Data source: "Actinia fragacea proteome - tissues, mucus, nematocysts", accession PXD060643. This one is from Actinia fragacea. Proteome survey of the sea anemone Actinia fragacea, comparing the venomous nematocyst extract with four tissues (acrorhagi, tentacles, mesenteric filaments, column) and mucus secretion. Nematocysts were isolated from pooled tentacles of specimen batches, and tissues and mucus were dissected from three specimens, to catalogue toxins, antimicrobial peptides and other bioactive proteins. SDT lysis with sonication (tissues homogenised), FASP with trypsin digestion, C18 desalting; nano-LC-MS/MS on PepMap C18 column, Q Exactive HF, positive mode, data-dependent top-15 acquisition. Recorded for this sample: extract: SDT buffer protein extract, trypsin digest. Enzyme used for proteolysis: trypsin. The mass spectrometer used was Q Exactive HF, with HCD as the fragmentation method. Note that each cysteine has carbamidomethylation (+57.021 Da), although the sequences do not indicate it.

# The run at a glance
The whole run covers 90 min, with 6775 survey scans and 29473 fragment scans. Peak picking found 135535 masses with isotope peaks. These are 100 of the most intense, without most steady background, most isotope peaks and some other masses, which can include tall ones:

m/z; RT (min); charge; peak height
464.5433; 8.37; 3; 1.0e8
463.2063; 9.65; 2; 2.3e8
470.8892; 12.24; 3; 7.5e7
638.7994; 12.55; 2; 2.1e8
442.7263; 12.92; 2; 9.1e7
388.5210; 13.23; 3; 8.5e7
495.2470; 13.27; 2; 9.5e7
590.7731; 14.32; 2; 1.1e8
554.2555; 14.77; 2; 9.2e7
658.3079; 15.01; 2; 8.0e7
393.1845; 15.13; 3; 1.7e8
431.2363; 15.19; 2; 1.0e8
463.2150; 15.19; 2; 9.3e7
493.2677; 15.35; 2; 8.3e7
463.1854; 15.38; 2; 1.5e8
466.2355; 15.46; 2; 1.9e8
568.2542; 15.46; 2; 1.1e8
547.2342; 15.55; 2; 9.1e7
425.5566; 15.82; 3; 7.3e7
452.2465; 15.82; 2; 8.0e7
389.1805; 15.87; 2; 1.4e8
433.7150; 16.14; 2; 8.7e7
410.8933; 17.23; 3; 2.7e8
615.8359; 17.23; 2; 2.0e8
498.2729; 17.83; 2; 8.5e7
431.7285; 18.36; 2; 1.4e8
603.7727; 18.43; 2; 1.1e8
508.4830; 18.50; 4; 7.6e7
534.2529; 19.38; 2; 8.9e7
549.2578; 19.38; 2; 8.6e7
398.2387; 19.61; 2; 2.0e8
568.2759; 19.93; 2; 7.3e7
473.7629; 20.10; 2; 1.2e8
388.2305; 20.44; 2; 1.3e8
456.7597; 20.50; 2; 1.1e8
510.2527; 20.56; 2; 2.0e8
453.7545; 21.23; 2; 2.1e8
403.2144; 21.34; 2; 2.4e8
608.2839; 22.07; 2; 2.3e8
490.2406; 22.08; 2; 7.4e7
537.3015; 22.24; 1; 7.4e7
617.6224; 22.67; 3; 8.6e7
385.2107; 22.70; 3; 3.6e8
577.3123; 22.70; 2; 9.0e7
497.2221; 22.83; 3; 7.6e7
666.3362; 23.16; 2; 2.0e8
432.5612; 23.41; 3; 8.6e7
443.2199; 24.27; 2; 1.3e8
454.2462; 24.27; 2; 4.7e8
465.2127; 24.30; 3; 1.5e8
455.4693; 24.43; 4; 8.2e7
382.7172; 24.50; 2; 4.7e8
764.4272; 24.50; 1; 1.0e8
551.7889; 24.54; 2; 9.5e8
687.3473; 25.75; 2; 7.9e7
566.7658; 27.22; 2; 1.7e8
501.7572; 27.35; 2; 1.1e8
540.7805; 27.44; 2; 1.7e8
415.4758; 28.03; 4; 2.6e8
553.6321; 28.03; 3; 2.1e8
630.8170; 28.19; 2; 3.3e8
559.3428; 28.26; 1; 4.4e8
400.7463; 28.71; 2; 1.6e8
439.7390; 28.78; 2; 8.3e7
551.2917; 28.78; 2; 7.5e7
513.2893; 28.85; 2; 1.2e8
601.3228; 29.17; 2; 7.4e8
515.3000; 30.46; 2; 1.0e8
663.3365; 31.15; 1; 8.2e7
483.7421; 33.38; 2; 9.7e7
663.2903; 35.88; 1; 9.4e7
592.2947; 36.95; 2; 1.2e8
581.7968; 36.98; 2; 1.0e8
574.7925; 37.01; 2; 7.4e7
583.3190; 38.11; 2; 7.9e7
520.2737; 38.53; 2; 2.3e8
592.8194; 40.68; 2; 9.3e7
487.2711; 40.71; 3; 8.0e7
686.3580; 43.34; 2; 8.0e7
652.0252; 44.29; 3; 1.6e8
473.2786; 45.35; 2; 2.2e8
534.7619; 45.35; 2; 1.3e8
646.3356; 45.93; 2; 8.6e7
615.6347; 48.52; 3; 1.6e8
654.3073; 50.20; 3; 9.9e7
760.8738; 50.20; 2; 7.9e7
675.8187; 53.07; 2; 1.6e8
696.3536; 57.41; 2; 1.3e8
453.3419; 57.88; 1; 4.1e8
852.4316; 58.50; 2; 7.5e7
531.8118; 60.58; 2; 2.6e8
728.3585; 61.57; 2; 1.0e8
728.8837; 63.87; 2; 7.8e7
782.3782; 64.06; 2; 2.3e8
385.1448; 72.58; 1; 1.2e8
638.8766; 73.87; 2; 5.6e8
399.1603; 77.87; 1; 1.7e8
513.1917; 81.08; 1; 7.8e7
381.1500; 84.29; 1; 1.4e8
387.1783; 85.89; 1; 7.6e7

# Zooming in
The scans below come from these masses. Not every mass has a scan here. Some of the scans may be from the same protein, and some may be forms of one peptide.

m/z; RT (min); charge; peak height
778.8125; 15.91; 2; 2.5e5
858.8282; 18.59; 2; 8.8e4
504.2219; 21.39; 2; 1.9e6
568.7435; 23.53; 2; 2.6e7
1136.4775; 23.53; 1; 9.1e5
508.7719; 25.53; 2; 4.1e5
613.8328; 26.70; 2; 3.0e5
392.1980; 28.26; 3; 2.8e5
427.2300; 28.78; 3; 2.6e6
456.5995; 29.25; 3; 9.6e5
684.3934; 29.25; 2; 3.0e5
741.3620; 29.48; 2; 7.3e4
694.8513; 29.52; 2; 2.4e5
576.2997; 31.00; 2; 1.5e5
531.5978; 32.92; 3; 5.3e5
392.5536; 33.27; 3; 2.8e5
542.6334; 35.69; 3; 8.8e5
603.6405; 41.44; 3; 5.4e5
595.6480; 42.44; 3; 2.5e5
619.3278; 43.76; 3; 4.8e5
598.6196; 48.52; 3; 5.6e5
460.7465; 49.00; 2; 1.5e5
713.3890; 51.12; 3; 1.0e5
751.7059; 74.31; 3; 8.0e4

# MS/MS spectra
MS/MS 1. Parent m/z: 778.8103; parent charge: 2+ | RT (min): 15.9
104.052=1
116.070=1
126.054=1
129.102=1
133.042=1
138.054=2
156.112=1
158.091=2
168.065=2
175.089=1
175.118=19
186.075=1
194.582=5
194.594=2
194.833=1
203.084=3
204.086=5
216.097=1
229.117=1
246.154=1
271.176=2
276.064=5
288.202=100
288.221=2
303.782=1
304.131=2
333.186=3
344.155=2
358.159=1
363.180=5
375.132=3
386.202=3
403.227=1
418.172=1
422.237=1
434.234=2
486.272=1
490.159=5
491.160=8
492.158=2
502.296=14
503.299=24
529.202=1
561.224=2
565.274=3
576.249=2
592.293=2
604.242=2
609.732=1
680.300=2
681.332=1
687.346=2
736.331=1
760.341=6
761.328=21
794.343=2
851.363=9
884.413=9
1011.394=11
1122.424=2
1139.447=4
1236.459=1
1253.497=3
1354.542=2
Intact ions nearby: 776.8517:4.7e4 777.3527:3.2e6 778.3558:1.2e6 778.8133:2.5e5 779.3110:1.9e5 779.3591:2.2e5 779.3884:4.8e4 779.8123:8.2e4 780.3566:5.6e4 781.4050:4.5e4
Candidate sequences:
1. MATNQCGNDMTSAR, 99%
Protein: Titin-like isoform X3 (LOC116288075, A0A6P8HDK5, Actinia tenebrosa)
Peak labels: y1 = 175.118, y2 = 246.154, y3 = 333.186, y4 = 434.234, y5 = 565.274, y6 = 680.300, y7 = 794.343, y8 = 851.363, y9 = 1011.394, y10 = 1139.447, y11 = 1253.497, y12 = 1354.542, b2 = 203.084, b3 = 304.131, b4 = 418.172, y1-NH3 = 158.091, y10-NH3 = 1122.424, y10-H2O++ = 561.224, y11-NH3 = 1236.459, b5-NH3 = 529.202, a2 = 175.089, int. TNQ = 344.155, Imm-M = 104.052, Imm-C(cam) = 133.042

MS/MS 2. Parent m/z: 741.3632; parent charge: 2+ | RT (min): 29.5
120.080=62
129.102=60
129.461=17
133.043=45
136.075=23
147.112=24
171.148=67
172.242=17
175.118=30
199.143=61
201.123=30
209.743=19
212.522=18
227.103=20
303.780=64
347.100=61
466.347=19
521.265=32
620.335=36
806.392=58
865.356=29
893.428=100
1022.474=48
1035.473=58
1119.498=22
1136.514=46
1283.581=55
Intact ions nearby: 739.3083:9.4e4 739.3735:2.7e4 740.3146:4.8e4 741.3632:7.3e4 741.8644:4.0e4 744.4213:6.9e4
Candidate sequences:
1. VVFNESGEVSSTAR, 99%
Protein: Titin-like isoform X3 (LOC116288075, A0A6P8HDK5, Actinia tenebrosa)
Peak labels: y1 = 175.118, y5 = 521.265, y6 = 620.335, y8 = 806.392, y9 = 893.428, y10 = 1022.474, y11 = 1136.514, y12 = 1283.581, b2 = 199.143, y11-NH3 = 1119.498, a2 = 171.148, Imm-F = 120.080

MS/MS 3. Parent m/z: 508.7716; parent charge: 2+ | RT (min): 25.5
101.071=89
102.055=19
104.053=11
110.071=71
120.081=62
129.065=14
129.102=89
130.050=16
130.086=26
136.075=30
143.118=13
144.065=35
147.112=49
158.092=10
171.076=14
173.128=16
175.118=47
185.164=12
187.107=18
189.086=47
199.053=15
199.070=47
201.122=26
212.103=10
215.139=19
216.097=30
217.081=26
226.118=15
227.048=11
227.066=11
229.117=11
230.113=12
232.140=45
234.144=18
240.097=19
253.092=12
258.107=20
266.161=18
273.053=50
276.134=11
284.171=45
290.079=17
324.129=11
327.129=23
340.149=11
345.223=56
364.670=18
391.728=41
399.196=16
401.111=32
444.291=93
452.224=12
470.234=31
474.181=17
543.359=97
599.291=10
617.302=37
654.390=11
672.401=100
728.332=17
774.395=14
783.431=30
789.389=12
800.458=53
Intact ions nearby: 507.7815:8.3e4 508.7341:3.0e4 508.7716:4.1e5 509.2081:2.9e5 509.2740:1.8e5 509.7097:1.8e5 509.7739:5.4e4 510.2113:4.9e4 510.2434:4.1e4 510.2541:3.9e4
Candidate sequences:
1. DTQEVVIGR, 99%
Protein: Titin-like isoform X3 (LOC116288075, A0A6P8HDK5, Actinia tenebrosa)
Peak labels: y1 = 175.118, y2 = 232.140, y3 = 345.223, y4 = 444.291, y5 = 543.359, y6 = 672.401, y7 = 800.458, b2 = 217.081, b4 = 474.181, y1-NH3 = 158.092, y6-H2O = 654.390, y7-NH3 = 783.431, y7-H2O++ = 391.728, b2-H2O = 199.070, b3-H2O = 327.129, a2 = 189.086, Imm-Q = 101.071, Imm-E = 102.055

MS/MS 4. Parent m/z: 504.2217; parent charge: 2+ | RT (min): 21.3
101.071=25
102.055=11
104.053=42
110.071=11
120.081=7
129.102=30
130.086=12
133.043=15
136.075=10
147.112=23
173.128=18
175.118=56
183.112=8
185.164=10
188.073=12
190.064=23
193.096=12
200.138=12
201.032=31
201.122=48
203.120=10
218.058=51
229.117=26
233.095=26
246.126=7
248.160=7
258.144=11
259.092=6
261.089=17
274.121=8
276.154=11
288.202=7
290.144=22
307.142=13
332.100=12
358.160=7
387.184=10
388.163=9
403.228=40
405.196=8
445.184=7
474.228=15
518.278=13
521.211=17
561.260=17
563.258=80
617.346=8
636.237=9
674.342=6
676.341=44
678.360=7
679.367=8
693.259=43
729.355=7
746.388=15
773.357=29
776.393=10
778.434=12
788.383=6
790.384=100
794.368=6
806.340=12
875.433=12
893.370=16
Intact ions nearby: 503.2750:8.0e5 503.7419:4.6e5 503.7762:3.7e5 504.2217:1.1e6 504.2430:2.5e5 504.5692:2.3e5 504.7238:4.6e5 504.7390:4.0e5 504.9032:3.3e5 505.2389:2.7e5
Candidate sequences:
1. GCNLCIDR, 99%
Protein: Uncharacterized protein ZK643.6-like (LOC116300132, A0A6P8I9R6, Actinia tenebrosa)
Peak labels: y1 = 175.118, y2 = 290.144, y3 = 403.228, y4 = 563.258, y5 = 676.341, y6 = 790.384, b2 = 218.058, b3 = 332.100, b4 = 445.184, y6-NH3 = 773.357, y6-NH3++ = 387.184, a2 = 190.064, int. CNL = 388.163, Imm-C(cam) = 133.043

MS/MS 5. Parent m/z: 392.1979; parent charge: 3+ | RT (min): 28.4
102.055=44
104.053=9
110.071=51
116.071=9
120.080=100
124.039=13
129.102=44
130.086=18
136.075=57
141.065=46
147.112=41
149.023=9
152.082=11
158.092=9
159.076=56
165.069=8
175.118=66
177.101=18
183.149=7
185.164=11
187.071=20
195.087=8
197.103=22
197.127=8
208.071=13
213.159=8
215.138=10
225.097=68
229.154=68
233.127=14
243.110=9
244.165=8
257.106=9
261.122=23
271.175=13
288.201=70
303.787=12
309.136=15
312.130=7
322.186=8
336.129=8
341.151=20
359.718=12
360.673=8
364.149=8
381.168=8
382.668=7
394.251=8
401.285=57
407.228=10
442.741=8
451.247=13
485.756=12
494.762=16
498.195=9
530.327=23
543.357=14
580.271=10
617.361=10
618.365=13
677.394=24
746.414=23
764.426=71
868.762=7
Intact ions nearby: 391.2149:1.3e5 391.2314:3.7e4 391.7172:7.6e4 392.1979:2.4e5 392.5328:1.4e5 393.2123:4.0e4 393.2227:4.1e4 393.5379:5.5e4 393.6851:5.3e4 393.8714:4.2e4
Candidate sequences:
1. GESHSFEILR, 99%
Protein: Titin-like isoform X3 (LOC116288075, A0A6P8HDK5, Actinia tenebrosa)
Peak labels: y1 = 175.118, y2 = 288.201, y3 = 401.285, y4 = 530.327, y5 = 677.394, y6 = 764.426, y7++ = 451.247, y8++ = 494.762, b2 = 187.071, b5 = 498.195, y1-NH3 = 158.092, y2-NH3 = 271.175, y6-H2O = 746.414, y8-H2O++ = 485.756, a2 = 159.076, int. SH-CO = 197.103, int. SH = 225.097, int. SHS = 312.130, int. SFE = 364.149, Imm-E = 102.055, Imm-H = 110.071, Imm-F = 120.080

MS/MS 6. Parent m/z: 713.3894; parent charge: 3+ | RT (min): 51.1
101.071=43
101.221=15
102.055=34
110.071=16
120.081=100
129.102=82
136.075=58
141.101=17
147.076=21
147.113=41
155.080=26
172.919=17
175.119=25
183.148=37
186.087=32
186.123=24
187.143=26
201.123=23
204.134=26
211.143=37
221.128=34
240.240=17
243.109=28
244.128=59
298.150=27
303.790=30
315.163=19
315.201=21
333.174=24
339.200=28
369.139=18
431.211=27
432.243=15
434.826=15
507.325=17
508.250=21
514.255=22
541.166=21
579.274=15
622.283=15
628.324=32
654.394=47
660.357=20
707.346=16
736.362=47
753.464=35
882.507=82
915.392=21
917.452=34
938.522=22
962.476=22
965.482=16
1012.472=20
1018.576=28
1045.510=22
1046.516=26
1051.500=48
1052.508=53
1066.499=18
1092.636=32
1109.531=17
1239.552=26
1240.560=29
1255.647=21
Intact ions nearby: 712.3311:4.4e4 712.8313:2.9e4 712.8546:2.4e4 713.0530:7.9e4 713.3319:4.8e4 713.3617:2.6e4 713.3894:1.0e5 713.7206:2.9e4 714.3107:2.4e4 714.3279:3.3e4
Candidate sequences:
1. KPAPLFVEPLQEQEVVEGK isolated at M+1, 99%
Protein: Titin-like isoform X3 (LOC116288075, A0A6P8HDK5, Actinia tenebrosa)
Peak labels: y1 = 147.113, y2 = 204.134, y3 = 333.174, y4 = 432.243, y6 = 660.357, y8 = 917.452, y9 = 1045.510, y11 = 1255.647, y11++ = 628.324, b5 = 507.325, b6 = 654.394, b7 = 753.464, b8 = 882.507, b10 = 1092.636, y1-H2O = 129.102, y2-H2O = 186.123, y3-H2O = 315.163, y9-H2O++ = 514.255, int. PLQ = 339.200, Imm-Q = 101.071, Imm-E = 102.055, Imm-F = 120.081, y9 13C = 1046.516

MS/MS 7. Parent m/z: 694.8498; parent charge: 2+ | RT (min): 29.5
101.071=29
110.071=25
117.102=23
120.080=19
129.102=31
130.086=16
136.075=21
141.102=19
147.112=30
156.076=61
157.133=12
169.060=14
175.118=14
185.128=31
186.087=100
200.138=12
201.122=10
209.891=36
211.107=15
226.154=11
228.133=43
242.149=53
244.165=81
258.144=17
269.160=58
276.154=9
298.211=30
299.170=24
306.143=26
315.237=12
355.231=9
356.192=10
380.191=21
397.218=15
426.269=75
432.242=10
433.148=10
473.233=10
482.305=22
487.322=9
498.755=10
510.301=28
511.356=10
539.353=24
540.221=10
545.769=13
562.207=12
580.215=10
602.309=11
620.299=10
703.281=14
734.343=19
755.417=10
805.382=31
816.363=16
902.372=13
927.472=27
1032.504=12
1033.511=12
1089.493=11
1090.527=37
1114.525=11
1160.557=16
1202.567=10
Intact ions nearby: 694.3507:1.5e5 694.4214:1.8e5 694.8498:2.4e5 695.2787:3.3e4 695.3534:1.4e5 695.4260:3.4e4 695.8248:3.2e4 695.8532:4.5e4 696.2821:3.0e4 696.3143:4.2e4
Candidate sequences:
1. ANIYGDHMVLQK, 99%
Protein: Sialate O-acetylesterase-like (LOC116287818, A0A6P8H1W5, Actinia tenebrosa)
Peak labels: y1 = 147.112, y4 = 487.322, y6 = 755.417, y8 = 927.472, y9 = 1090.527, y9++ = 545.769, y10++ = 602.309, b2 = 186.087, b3 = 299.170, b8 = 902.372, b10 = 1114.525, y1-H2O = 129.102, y1-NH3 = 130.086, y2-NH3 = 258.144, b2-NH3 = 169.060, Imm-Q = 101.071, Imm-H = 110.071, Imm-Y = 136.075

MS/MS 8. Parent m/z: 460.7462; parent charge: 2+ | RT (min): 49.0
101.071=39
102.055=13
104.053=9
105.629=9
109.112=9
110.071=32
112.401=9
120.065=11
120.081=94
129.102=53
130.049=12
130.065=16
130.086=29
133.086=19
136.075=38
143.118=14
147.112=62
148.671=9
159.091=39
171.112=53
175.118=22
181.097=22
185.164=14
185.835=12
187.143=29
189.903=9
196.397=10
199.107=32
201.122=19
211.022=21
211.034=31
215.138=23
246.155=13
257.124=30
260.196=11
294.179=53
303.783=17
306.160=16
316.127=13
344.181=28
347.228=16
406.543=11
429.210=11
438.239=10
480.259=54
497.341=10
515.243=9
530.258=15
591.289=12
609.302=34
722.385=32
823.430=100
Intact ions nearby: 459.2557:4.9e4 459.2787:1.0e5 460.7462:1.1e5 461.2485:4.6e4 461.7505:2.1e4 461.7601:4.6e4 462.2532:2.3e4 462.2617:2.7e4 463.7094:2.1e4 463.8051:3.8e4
Candidate sequences:
1. PTIEWFK, 99%
Protein: Titin-like isoform X3 (LOC116288075, A0A6P8HDK5, Actinia tenebrosa)
Peak labels: y1 = 147.112, y2 = 294.179, y3 = 480.259, y4 = 609.302, y5 = 722.385, y6 = 823.430, b2 = 199.107, y1-H2O = 129.102, y1-NH3 = 130.086, y4-H2O = 591.289, b2-H2O = 181.097, a2 = 171.112, int. TI-CO = 187.143, int. TI = 215.138, int. EW = 316.127, int. TIE = 344.181, int. IEW = 429.210, int. TIEW = 530.258, Imm-E = 102.055, Imm-F = 120.081, Imm-W = 159.091

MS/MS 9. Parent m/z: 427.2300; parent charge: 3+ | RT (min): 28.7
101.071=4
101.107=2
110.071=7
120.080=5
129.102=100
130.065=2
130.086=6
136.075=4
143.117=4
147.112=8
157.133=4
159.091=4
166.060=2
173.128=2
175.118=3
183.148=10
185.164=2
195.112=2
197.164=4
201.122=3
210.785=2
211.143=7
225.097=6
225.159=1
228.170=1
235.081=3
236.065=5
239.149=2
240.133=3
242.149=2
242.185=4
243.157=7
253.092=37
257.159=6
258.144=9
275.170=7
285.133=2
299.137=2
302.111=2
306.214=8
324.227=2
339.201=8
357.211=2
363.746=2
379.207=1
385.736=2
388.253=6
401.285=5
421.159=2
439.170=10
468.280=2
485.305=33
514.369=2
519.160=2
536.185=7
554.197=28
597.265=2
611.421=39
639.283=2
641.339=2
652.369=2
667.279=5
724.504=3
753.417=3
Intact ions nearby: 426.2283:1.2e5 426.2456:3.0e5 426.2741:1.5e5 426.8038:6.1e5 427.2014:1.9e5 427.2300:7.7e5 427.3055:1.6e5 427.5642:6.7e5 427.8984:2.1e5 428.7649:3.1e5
Candidate sequences:
1. DHWDLKPLQK, 99%
Protein: Aspartyl aminopeptidase (LOC116295452, A0A6P8HRV8, Actinia tenebrosa)
Peak labels: y1 = 147.112, y2 = 275.170, y3 = 388.253, y4 = 485.305, y4++ = 243.157, y6++ = 363.746, b2 = 253.092, b3 = 439.170, b4 = 554.197, b5 = 667.279, y1-H2O = 129.102, y1-NH3 = 130.086, y2-H2O = 257.159, y2-NH3 = 258.144, y4-NH3 = 468.280, b2-H2O = 235.081, b3-H2O = 421.159, b4-H2O = 536.185, a2 = 225.097, a5 = 639.283, int. PL-CO = 183.148, int. PL = 211.143, int. LQ = 242.149, int. WD = 302.111, int. PLQ = 339.201, int. DLK = 357.211, Imm-Q = 101.071, Imm-K = 101.107, Imm-H = 110.071, Imm-W = 159.091
Another precursor seems to contribute: KIPIIIR/2 at m/z 426.80, with y1 = 175.118, b2 = 242.185, y3 = 401.285, y4 = 514.369, y5 = 611.421, y6 = 724.504

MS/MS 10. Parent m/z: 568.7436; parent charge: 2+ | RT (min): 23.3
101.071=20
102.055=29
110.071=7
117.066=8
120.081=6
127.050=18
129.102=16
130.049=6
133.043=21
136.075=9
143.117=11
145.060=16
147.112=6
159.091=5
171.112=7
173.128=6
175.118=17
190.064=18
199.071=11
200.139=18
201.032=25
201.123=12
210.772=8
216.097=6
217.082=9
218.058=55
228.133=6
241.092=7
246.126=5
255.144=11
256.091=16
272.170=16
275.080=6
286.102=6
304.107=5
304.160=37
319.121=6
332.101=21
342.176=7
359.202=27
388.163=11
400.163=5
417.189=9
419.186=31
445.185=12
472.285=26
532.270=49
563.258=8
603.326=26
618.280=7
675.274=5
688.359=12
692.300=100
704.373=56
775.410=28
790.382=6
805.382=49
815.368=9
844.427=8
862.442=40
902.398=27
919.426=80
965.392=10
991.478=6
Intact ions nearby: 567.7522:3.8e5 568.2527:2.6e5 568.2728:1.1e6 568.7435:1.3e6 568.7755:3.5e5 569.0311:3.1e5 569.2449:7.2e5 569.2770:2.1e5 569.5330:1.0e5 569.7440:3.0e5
Compared with scan 4, the neutral mass is about 129.04 Da heavier. The peaks in common include that scan's b2, b3 and b4. Moved by the same mass: scan 4's y1 to 304.160 (y2 here), y2 to 419.186 (y3 here), y3 to 532.270 (y4 here), y4 to 692.300 (y5 here), y5 to 805.382 (y6 here).
Candidate sequences:
1. GCNLCIDRE, 99%
Protein: Uncharacterized protein ZK643.6-like (LOC116300132, A0A6P8I9R6, Actinia tenebrosa)
Peak labels: y2 = 304.160, y3 = 419.186, y4 = 532.270, y5 = 692.300, y6 = 805.382, y7 = 919.426, b2 = 218.058, b3 = 332.101, b4 = 445.185, y1-H2O = 130.049, y5-NH3 = 675.274, y7-NH3 = 902.398, a2 = 190.064, a3 = 304.107, a4 = 417.189, int. NL-CO = 200.139, int. NL = 228.133, int. CN = 275.080, int. CNL = 388.163, Imm-E = 102.055, Imm-C(cam) = 133.043

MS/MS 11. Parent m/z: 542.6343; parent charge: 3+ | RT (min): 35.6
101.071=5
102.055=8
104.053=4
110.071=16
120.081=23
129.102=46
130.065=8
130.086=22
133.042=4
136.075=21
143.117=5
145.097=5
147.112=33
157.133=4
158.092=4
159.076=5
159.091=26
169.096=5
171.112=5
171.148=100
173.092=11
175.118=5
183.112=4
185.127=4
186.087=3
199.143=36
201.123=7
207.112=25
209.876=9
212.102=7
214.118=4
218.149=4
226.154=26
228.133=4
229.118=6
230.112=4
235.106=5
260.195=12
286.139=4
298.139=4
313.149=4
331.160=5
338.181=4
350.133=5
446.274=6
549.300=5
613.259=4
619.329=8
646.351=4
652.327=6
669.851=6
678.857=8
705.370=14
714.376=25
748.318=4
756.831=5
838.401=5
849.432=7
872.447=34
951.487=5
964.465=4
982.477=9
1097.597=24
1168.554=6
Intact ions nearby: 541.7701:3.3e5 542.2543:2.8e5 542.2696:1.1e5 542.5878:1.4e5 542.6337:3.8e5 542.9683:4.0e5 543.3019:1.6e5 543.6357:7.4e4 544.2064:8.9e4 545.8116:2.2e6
Candidate sequences:
1. VVATGTPKPEAEWLK, 99%
Protein: Titin-like isoform X3 (LOC116288075, A0A6P8HDK5, Actinia tenebrosa)
Peak labels: y1 = 147.112, y2 = 260.195, y3 = 446.274, y5 = 646.351, y7 = 872.447, y9 = 1097.597, y9++ = 549.300, y12++ = 678.857, y13++ = 714.376, b2 = 199.143, y1-H2O = 129.102, y1-NH3 = 130.086, y11-H2O++ = 619.329, y12-H2O++ = 669.851, y13-H2O++ = 705.370, a2 = 171.148, int. VA-CO = 143.117, int. AT-CO = 145.097, int. TG = 159.076, int. VA = 171.112, int. AT = 173.092, int. ATG-H2O = 212.102, int. PK = 226.154, int. ATG = 230.112, int. PEA = 298.139, int. ATGT = 331.160, int. PEAEW = 613.259, int. PKPEAE = 652.327, Imm-E = 102.055, Imm-W = 159.091

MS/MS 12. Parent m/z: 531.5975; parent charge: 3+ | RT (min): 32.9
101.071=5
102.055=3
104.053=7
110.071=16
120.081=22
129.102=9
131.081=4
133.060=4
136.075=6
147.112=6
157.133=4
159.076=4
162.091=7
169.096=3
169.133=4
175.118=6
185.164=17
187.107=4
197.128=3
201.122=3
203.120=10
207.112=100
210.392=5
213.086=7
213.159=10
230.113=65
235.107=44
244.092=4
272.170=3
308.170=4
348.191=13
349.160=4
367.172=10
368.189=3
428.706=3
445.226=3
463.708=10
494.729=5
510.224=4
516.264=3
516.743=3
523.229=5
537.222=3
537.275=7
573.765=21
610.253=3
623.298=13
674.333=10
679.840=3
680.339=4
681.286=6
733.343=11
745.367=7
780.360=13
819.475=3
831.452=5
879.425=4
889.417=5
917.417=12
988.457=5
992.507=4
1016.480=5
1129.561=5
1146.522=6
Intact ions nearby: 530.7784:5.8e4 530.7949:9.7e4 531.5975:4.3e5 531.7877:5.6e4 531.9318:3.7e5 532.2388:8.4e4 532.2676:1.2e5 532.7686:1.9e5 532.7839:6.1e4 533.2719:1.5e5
Candidate sequences:
1. SFLVSADQAHAVHPN, 99%
Protein: Aspartyl aminopeptidase (LOC116295452, A0A6P8HRV8, Actinia tenebrosa)
Peak labels: y1 = 133.060, y2 = 230.113, y3 = 367.172, y5 = 537.275, y6 = 674.333, y7 = 745.367, y9 = 988.457, y9++ = 494.729, y11 = 1146.522, y11++ = 573.765, y12++ = 623.298, y13++ = 679.840, b2 = 235.107, b3 = 348.191, y2-NH3 = 213.086, y3-H2O = 349.160, y8-NH3++ = 428.706, a2 = 207.112, int. SA-CO = 131.081, int. SA = 159.076, int. VS-H2O = 169.096, int. LV-CO = 185.164, int. VS = 187.107, int. LV = 213.159, int. DQ = 244.092, int. HAV = 308.170, int. HAVH = 445.226, Imm-Q = 101.071, Imm-H = 110.071, Imm-F = 120.081, y13++ 13C = 680.339

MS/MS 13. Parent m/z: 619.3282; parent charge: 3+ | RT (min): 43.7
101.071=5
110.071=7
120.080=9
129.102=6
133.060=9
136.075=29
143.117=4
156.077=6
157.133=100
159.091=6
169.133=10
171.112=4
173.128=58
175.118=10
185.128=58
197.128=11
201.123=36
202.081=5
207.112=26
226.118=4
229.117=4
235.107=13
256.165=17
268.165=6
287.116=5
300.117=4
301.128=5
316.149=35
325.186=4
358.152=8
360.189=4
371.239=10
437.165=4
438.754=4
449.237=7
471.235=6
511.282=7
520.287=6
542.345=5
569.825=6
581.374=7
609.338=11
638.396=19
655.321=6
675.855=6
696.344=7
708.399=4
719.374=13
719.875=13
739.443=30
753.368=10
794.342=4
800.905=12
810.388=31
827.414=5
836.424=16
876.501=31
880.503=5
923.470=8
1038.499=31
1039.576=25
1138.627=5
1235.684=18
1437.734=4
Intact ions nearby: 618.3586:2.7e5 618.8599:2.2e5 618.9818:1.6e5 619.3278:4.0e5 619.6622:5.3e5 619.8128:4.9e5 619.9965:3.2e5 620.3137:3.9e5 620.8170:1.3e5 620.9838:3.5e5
Candidate sequences:
1. AIAYSDPVYHTGPLPVR, 99%
Protein: Sialate O-acetylesterase-like (LOC116287818, A0A6P8H1W5, Actinia tenebrosa)
Peak labels: y1 = 175.118, y3 = 371.239, y5 = 581.374, y6 = 638.396, y7 = 739.443, y8 = 876.501, y8++ = 438.754, y9++ = 520.287, y10 = 1138.627, y10++ = 569.825, y11 = 1235.684, y12++ = 675.855, y13 = 1437.734, y13++ = 719.374, y14++ = 800.905, y15++ = 836.424, b2 = 185.128, b3 = 256.165, y9-H2O++ = 511.282, y11-H2O++ = 609.338, y15-H2O++ = 827.414, a2 = 157.133, int. PV-CO = 169.133, int. PV = 197.128, int. AY-CO = 207.112, int. AY = 235.107, int. GPL = 268.165, int. SDP = 300.117, int. YH = 301.128, int. PVY = 360.189, int. AYSD = 437.165, int. PVYHTG = 655.321, Imm-H = 110.071, Imm-Y = 136.075, y13++ 13C = 719.875

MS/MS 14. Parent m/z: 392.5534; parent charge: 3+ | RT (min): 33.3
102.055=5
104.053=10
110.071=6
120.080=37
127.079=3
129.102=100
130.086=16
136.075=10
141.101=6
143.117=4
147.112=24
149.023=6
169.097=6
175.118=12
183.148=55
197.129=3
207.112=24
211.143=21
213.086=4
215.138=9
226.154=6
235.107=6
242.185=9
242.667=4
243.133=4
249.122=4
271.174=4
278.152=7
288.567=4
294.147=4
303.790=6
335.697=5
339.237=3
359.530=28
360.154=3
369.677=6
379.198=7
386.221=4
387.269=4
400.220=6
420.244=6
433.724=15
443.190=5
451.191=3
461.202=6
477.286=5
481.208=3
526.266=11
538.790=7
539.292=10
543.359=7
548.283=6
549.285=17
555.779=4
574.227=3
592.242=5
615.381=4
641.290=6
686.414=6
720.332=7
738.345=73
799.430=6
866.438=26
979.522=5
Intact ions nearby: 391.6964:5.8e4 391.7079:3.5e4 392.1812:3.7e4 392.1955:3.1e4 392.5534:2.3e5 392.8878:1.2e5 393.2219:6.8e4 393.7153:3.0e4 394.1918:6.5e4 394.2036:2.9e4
Candidate sequences:
1. VPIKPDFTMK, 99%
Protein: Titin-like isoform X3 (LOC116288075, A0A6P8HDK5, Actinia tenebrosa)
Peak labels: y1 = 147.112, y2 = 278.152, y3 = 379.198, y4 = 526.266, y5 = 641.290, y6 = 738.345, y6++ = 369.677, y7 = 866.438, y7++ = 433.724, y8 = 979.522, y9++ = 538.790, y9+++ = 359.530, b2 = 197.129, y1-H2O = 129.102, y1-NH3 = 130.086, y6-H2O = 720.332, b4-NH3++ = 211.143, int. PIK = 339.237, int. PDF = 360.154, int. PDFT = 461.202, int. PDFTM = 592.242, Imm-M = 104.053, Imm-F = 120.080

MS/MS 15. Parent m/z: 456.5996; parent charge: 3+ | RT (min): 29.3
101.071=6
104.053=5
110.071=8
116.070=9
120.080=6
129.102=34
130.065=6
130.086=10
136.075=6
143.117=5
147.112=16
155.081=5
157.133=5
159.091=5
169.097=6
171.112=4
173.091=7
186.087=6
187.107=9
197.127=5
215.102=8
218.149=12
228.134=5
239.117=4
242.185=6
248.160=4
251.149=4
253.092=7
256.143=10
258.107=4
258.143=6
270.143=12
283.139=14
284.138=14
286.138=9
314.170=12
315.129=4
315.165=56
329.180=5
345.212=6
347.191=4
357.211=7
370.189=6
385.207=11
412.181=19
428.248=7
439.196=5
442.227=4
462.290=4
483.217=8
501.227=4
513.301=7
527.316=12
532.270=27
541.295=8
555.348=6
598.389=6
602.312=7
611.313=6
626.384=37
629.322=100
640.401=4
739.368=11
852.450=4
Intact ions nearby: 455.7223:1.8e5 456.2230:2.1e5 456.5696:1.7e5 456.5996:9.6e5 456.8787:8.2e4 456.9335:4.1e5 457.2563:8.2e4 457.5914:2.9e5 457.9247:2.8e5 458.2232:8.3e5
Candidate sequences:
1. LKDVVAIPGQEAK, 99%
Protein: Titin-like isoform X3 (LOC116288075, A0A6P8HDK5, Actinia tenebrosa)
Peak labels: y1 = 147.112, y2 = 218.149, y3 = 347.191, y5 = 532.270, y6 = 629.322, y6++ = 315.165, b2 = 242.185, b3 = 357.211, b5 = 555.348, b6 = 626.384, y1-H2O = 129.102, y1-NH3 = 130.086, y3-H2O = 329.180, y6-H2O = 611.313, a6 = 598.389, int. VA-CO = 143.117, int. PG = 155.081, int. VA = 171.112, int. GQ = 186.087, int. DV-CO = 187.107, int. DV = 215.102, int. QE = 258.107, int. PGQ = 283.139, int. DVV = 314.170, int. GQE = 315.129, int. DVVA = 385.207, int. PGQE = 412.181, int. PGQEA = 483.217, Imm-Q = 101.071

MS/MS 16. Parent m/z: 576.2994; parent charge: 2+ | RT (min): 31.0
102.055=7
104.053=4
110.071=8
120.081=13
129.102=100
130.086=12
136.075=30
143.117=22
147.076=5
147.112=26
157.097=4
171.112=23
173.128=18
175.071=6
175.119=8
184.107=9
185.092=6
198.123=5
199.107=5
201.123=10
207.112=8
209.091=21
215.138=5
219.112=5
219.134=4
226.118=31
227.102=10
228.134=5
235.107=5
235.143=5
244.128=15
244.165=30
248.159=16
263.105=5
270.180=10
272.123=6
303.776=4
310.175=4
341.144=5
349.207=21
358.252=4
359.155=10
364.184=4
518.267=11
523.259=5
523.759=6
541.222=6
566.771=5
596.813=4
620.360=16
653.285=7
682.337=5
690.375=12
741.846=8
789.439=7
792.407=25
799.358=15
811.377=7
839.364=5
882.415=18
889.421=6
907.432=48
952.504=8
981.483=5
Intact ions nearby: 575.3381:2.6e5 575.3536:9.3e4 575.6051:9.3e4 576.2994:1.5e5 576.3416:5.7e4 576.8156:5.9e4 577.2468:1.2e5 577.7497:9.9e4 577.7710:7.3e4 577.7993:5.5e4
Candidate sequences:
1. GLVAEDTGVYK, 99%
Protein: Titin-like isoform X3 (LOC116288075, A0A6P8HDK5, Actinia tenebrosa)
Peak labels: y1 = 147.112, y2 = 310.175, y6 = 682.337, y7 = 811.377, y8 = 882.415, y9 = 981.483, b2 = 171.112, b3 = 270.180, y1-H2O = 129.102, y1-NH3 = 130.086, a2 = 143.117, Imm-E = 102.055, Imm-Y = 136.075

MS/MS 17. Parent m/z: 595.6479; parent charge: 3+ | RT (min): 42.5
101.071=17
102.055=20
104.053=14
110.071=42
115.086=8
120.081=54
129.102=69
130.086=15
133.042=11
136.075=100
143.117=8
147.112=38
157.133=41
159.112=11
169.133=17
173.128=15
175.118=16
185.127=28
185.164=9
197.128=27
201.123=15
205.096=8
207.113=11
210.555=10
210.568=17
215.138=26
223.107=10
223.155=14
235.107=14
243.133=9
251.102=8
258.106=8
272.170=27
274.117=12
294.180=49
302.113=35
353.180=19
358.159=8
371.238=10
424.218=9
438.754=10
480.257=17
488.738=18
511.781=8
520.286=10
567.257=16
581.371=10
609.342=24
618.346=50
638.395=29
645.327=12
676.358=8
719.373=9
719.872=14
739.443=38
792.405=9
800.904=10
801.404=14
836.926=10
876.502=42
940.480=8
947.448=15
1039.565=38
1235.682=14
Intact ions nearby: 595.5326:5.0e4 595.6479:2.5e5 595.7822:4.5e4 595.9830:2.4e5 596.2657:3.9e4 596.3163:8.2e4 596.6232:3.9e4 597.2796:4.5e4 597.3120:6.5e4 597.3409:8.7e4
Against scan 13, the neutral mass is about 71.04 Da lighter. Recurring here: that scan's y6, y7, y8, y8++, y9++, y11, y13++ and y14++. Moved by the same mass: that scan's b3 to 185.127 (b2 here).
Candidate sequences:
1. IAYSDPVYHTGPLPVR, 99%
Protein: Sialate O-acetylesterase-like (LOC116287818, A0A6P8H1W5, Actinia tenebrosa)
Peak labels: y1 = 175.118, y3 = 371.238, y5 = 581.371, y6 = 638.395, y7 = 739.443, y8 = 876.502, y8++ = 438.754, y9 = 1039.565, y9++ = 520.286, y11 = 1235.682, y11++ = 618.346, y13++ = 719.373, y14++ = 800.904, b2 = 185.127, y11-H2O++ = 609.342, a2 = 157.133, int. PV-CO = 169.133, int. PV = 197.128, int. AY-CO = 207.113, int. YS-CO = 223.107, int. AY = 235.107, int. YS = 251.102, Imm-H = 110.071, Imm-Y = 136.075, y13++ 13C = 719.872, y14++ 13C = 801.404

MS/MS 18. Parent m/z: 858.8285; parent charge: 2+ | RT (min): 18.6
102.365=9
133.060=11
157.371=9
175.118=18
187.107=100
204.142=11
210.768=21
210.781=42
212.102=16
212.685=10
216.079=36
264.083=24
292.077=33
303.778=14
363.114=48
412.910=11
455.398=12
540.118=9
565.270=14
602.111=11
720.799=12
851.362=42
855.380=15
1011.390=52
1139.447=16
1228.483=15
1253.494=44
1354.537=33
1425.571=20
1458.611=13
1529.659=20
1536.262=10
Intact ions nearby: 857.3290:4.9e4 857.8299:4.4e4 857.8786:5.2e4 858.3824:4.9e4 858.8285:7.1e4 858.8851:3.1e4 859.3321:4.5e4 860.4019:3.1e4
Relative to scan 1, this peptide measures about 160.04 Da heavier. Recurring here: that scan's y1, y5, y8, y9, y10, y11 and y12. Shifted by that mass: scan 1's b2 to 363.114 (b3 here).
Candidate sequences:
1. CMATNQCGNDMTSAR, 99%
Protein: Titin-like isoform X3 (LOC116288075, A0A6P8HDK5, Actinia tenebrosa)
Peak labels: y1 = 175.118, y5 = 565.270, y8 = 851.362, y9 = 1011.390, y10 = 1139.447, y11 = 1253.494, y12 = 1354.537, y13 = 1425.571, b2 = 292.077, b3 = 363.114, a2 = 264.083

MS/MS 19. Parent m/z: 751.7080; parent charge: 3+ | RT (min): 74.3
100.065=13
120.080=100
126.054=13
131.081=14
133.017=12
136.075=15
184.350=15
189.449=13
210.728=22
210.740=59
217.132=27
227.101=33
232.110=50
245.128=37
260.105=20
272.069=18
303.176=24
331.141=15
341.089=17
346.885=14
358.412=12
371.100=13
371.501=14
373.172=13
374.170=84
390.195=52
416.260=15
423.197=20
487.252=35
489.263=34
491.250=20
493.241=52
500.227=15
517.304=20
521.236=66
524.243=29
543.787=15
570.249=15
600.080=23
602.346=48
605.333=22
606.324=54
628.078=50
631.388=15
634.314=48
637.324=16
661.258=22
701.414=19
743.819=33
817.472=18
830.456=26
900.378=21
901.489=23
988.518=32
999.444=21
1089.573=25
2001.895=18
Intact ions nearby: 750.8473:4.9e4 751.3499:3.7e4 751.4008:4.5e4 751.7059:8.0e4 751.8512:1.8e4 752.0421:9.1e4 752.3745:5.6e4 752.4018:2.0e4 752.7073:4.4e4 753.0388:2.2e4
Candidate sequences:
1. CVATNDLGSVFTSAEVLVNEK, 99%
Protein: Titin-like isoform X3 (LOC116288075, A0A6P8HDK5, Actinia tenebrosa)
Peak labels: y3 = 390.195, y4 = 489.263, y5 = 602.346, y6 = 701.414, y7 = 830.456, y8 = 901.489, y9 = 988.518, y10 = 1089.573, b2 = 260.105, b3 = 331.141, b6 = 661.258, y3-NH3 = 373.172, b9-H2O = 900.378, b10-H2O = 999.444, a2 = 232.110, Imm-F = 120.080

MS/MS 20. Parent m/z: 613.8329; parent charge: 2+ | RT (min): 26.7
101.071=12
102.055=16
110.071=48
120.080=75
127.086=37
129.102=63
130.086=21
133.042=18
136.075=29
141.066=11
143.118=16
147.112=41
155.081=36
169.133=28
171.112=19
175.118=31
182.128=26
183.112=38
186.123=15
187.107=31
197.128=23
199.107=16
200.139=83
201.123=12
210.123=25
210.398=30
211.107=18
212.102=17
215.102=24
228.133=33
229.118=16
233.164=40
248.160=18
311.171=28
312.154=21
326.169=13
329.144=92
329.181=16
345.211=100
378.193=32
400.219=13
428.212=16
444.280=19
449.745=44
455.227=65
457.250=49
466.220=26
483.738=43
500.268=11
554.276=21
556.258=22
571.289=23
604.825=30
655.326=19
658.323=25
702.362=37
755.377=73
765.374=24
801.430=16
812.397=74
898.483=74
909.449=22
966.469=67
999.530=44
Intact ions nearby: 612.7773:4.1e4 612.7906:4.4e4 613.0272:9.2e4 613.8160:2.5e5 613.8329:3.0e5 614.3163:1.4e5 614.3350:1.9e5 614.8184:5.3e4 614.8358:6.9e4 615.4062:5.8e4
Candidate sequences:
1. QVTPVEEVPTK, 99%
Protein: Titin-like isoform X3 (LOC116288075, A0A6P8HDK5, Actinia tenebrosa)
Peak labels: y1 = 147.112, y2 = 248.160, y3 = 345.211, y4 = 444.280, y6 = 702.362, y7 = 801.430, y8 = 898.483, y8++ = 449.745, y9 = 999.530, y9++ = 500.268, b2 = 228.133, b3 = 329.181, y1-H2O = 129.102, y1-NH3 = 130.086, b2-H2O = 210.123, b2-NH3 = 211.107, b3-H2O = 311.171, b3-NH3 = 312.154, b7-H2O = 765.374, a1 = 101.071, a2 = 200.139, prec-H2O++ = 604.825, int. PVE = 326.169, int. PVEEV = 554.276, Imm-E = 102.055

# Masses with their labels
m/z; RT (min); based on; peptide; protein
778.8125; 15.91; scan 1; MATNQCGNDMTSAR; Titin-like isoform X3 (A0A6P8HDK5)
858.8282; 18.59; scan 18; CMATNQCGNDMTSAR; Titin-like isoform X3 (A0A6P8HDK5)
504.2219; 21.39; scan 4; GCNLCIDR; Uncharacterized protein ZK643.6-like (A0A6P8I9R6)
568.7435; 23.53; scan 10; GCNLCIDRE; Uncharacterized protein ZK643.6-like (A0A6P8I9R6)
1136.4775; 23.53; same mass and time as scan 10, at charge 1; GCNLCIDRE; Uncharacterized protein ZK643.6-like (A0A6P8I9R6)
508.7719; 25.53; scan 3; DTQEVVIGR; Titin-like isoform X3 (A0A6P8HDK5)
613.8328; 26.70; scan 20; QVTPVEEVPTK; Titin-like isoform X3 (A0A6P8HDK5)
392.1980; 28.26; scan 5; GESHSFEILR; Titin-like isoform X3 (A0A6P8HDK5)
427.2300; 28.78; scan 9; DHWDLKPLQK; Aspartyl aminopeptidase (A0A6P8HRV8)
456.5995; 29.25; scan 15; LKDVVAIPGQEAK; Titin-like isoform X3 (A0A6P8HDK5)
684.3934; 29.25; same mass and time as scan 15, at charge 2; LKDVVAIPGQEAK; Titin-like isoform X3 (A0A6P8HDK5)
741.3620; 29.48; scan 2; VVFNESGEVSSTAR; Titin-like isoform X3 (A0A6P8HDK5)
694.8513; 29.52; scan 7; ANIYGDHMVLQK; Sialate O-acetylesterase-like (A0A6P8H1W5)
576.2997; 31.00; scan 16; GLVAEDTGVYK; Titin-like isoform X3 (A0A6P8HDK5)
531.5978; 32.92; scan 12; SFLVSADQAHAVHPN; Aspartyl aminopeptidase (A0A6P8HRV8)
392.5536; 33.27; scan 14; VPIKPDFTMK; Titin-like isoform X3 (A0A6P8HDK5)
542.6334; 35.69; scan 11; VVATGTPKPEAEWLK; Titin-like isoform X3 (A0A6P8HDK5)
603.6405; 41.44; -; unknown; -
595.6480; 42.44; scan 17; IAYSDPVYHTGPLPVR; Sialate O-acetylesterase-like (A0A6P8H1W5)
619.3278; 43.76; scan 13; AIAYSDPVYHTGPLPVR; Sialate O-acetylesterase-like (A0A6P8H1W5)
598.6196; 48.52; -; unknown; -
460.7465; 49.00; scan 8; PTIEWFK; Titin-like isoform X3 (A0A6P8HDK5)
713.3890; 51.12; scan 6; KPAPLFVEPLQEQEVVEGK isolated at M+1; Titin-like isoform X3 (A0A6P8HDK5)
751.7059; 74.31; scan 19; CVATNDLGSVFTSAEVLVNEK; Titin-like isoform X3 (A0A6P8HDK5)

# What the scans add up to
- Scans 1, 2, 3, 5, 6, 8, 11, 14, 15, 16, 18, 19 and 20: 13 peptides of Titin-like isoform X3 (LOC116288075, A0A6P8HDK5, Actinia tenebrosa). These scans cover residues 6410-6430, 6455-6469, 6533-6543, 6561-6573, 6996-7002, 7366-7375, 8320-8333, 8603-8612, 11180-11190, 11212-11230, 12208-12222 and 13580-13588 of its 15255 residues.
- Scans 4 and 10: 2 peptides of Uncharacterized protein ZK643.6-like (LOC116300132, A0A6P8I9R6, Actinia tenebrosa). These scans cover residues 150-158 of its 158 residues.
- Scans 7, 13 and 17: 3 peptides of Sialate O-acetylesterase-like (LOC116287818, A0A6P8H1W5, Actinia tenebrosa). These scans cover residues 34-45 and 405-421 of its 529 residues.
- Scans 9 and 12: 2 peptides of Aspartyl aminopeptidase (LOC116295452, A0A6P8HRV8, Actinia tenebrosa). These scans cover residues 51-60 and 344-358 of its 479 residues.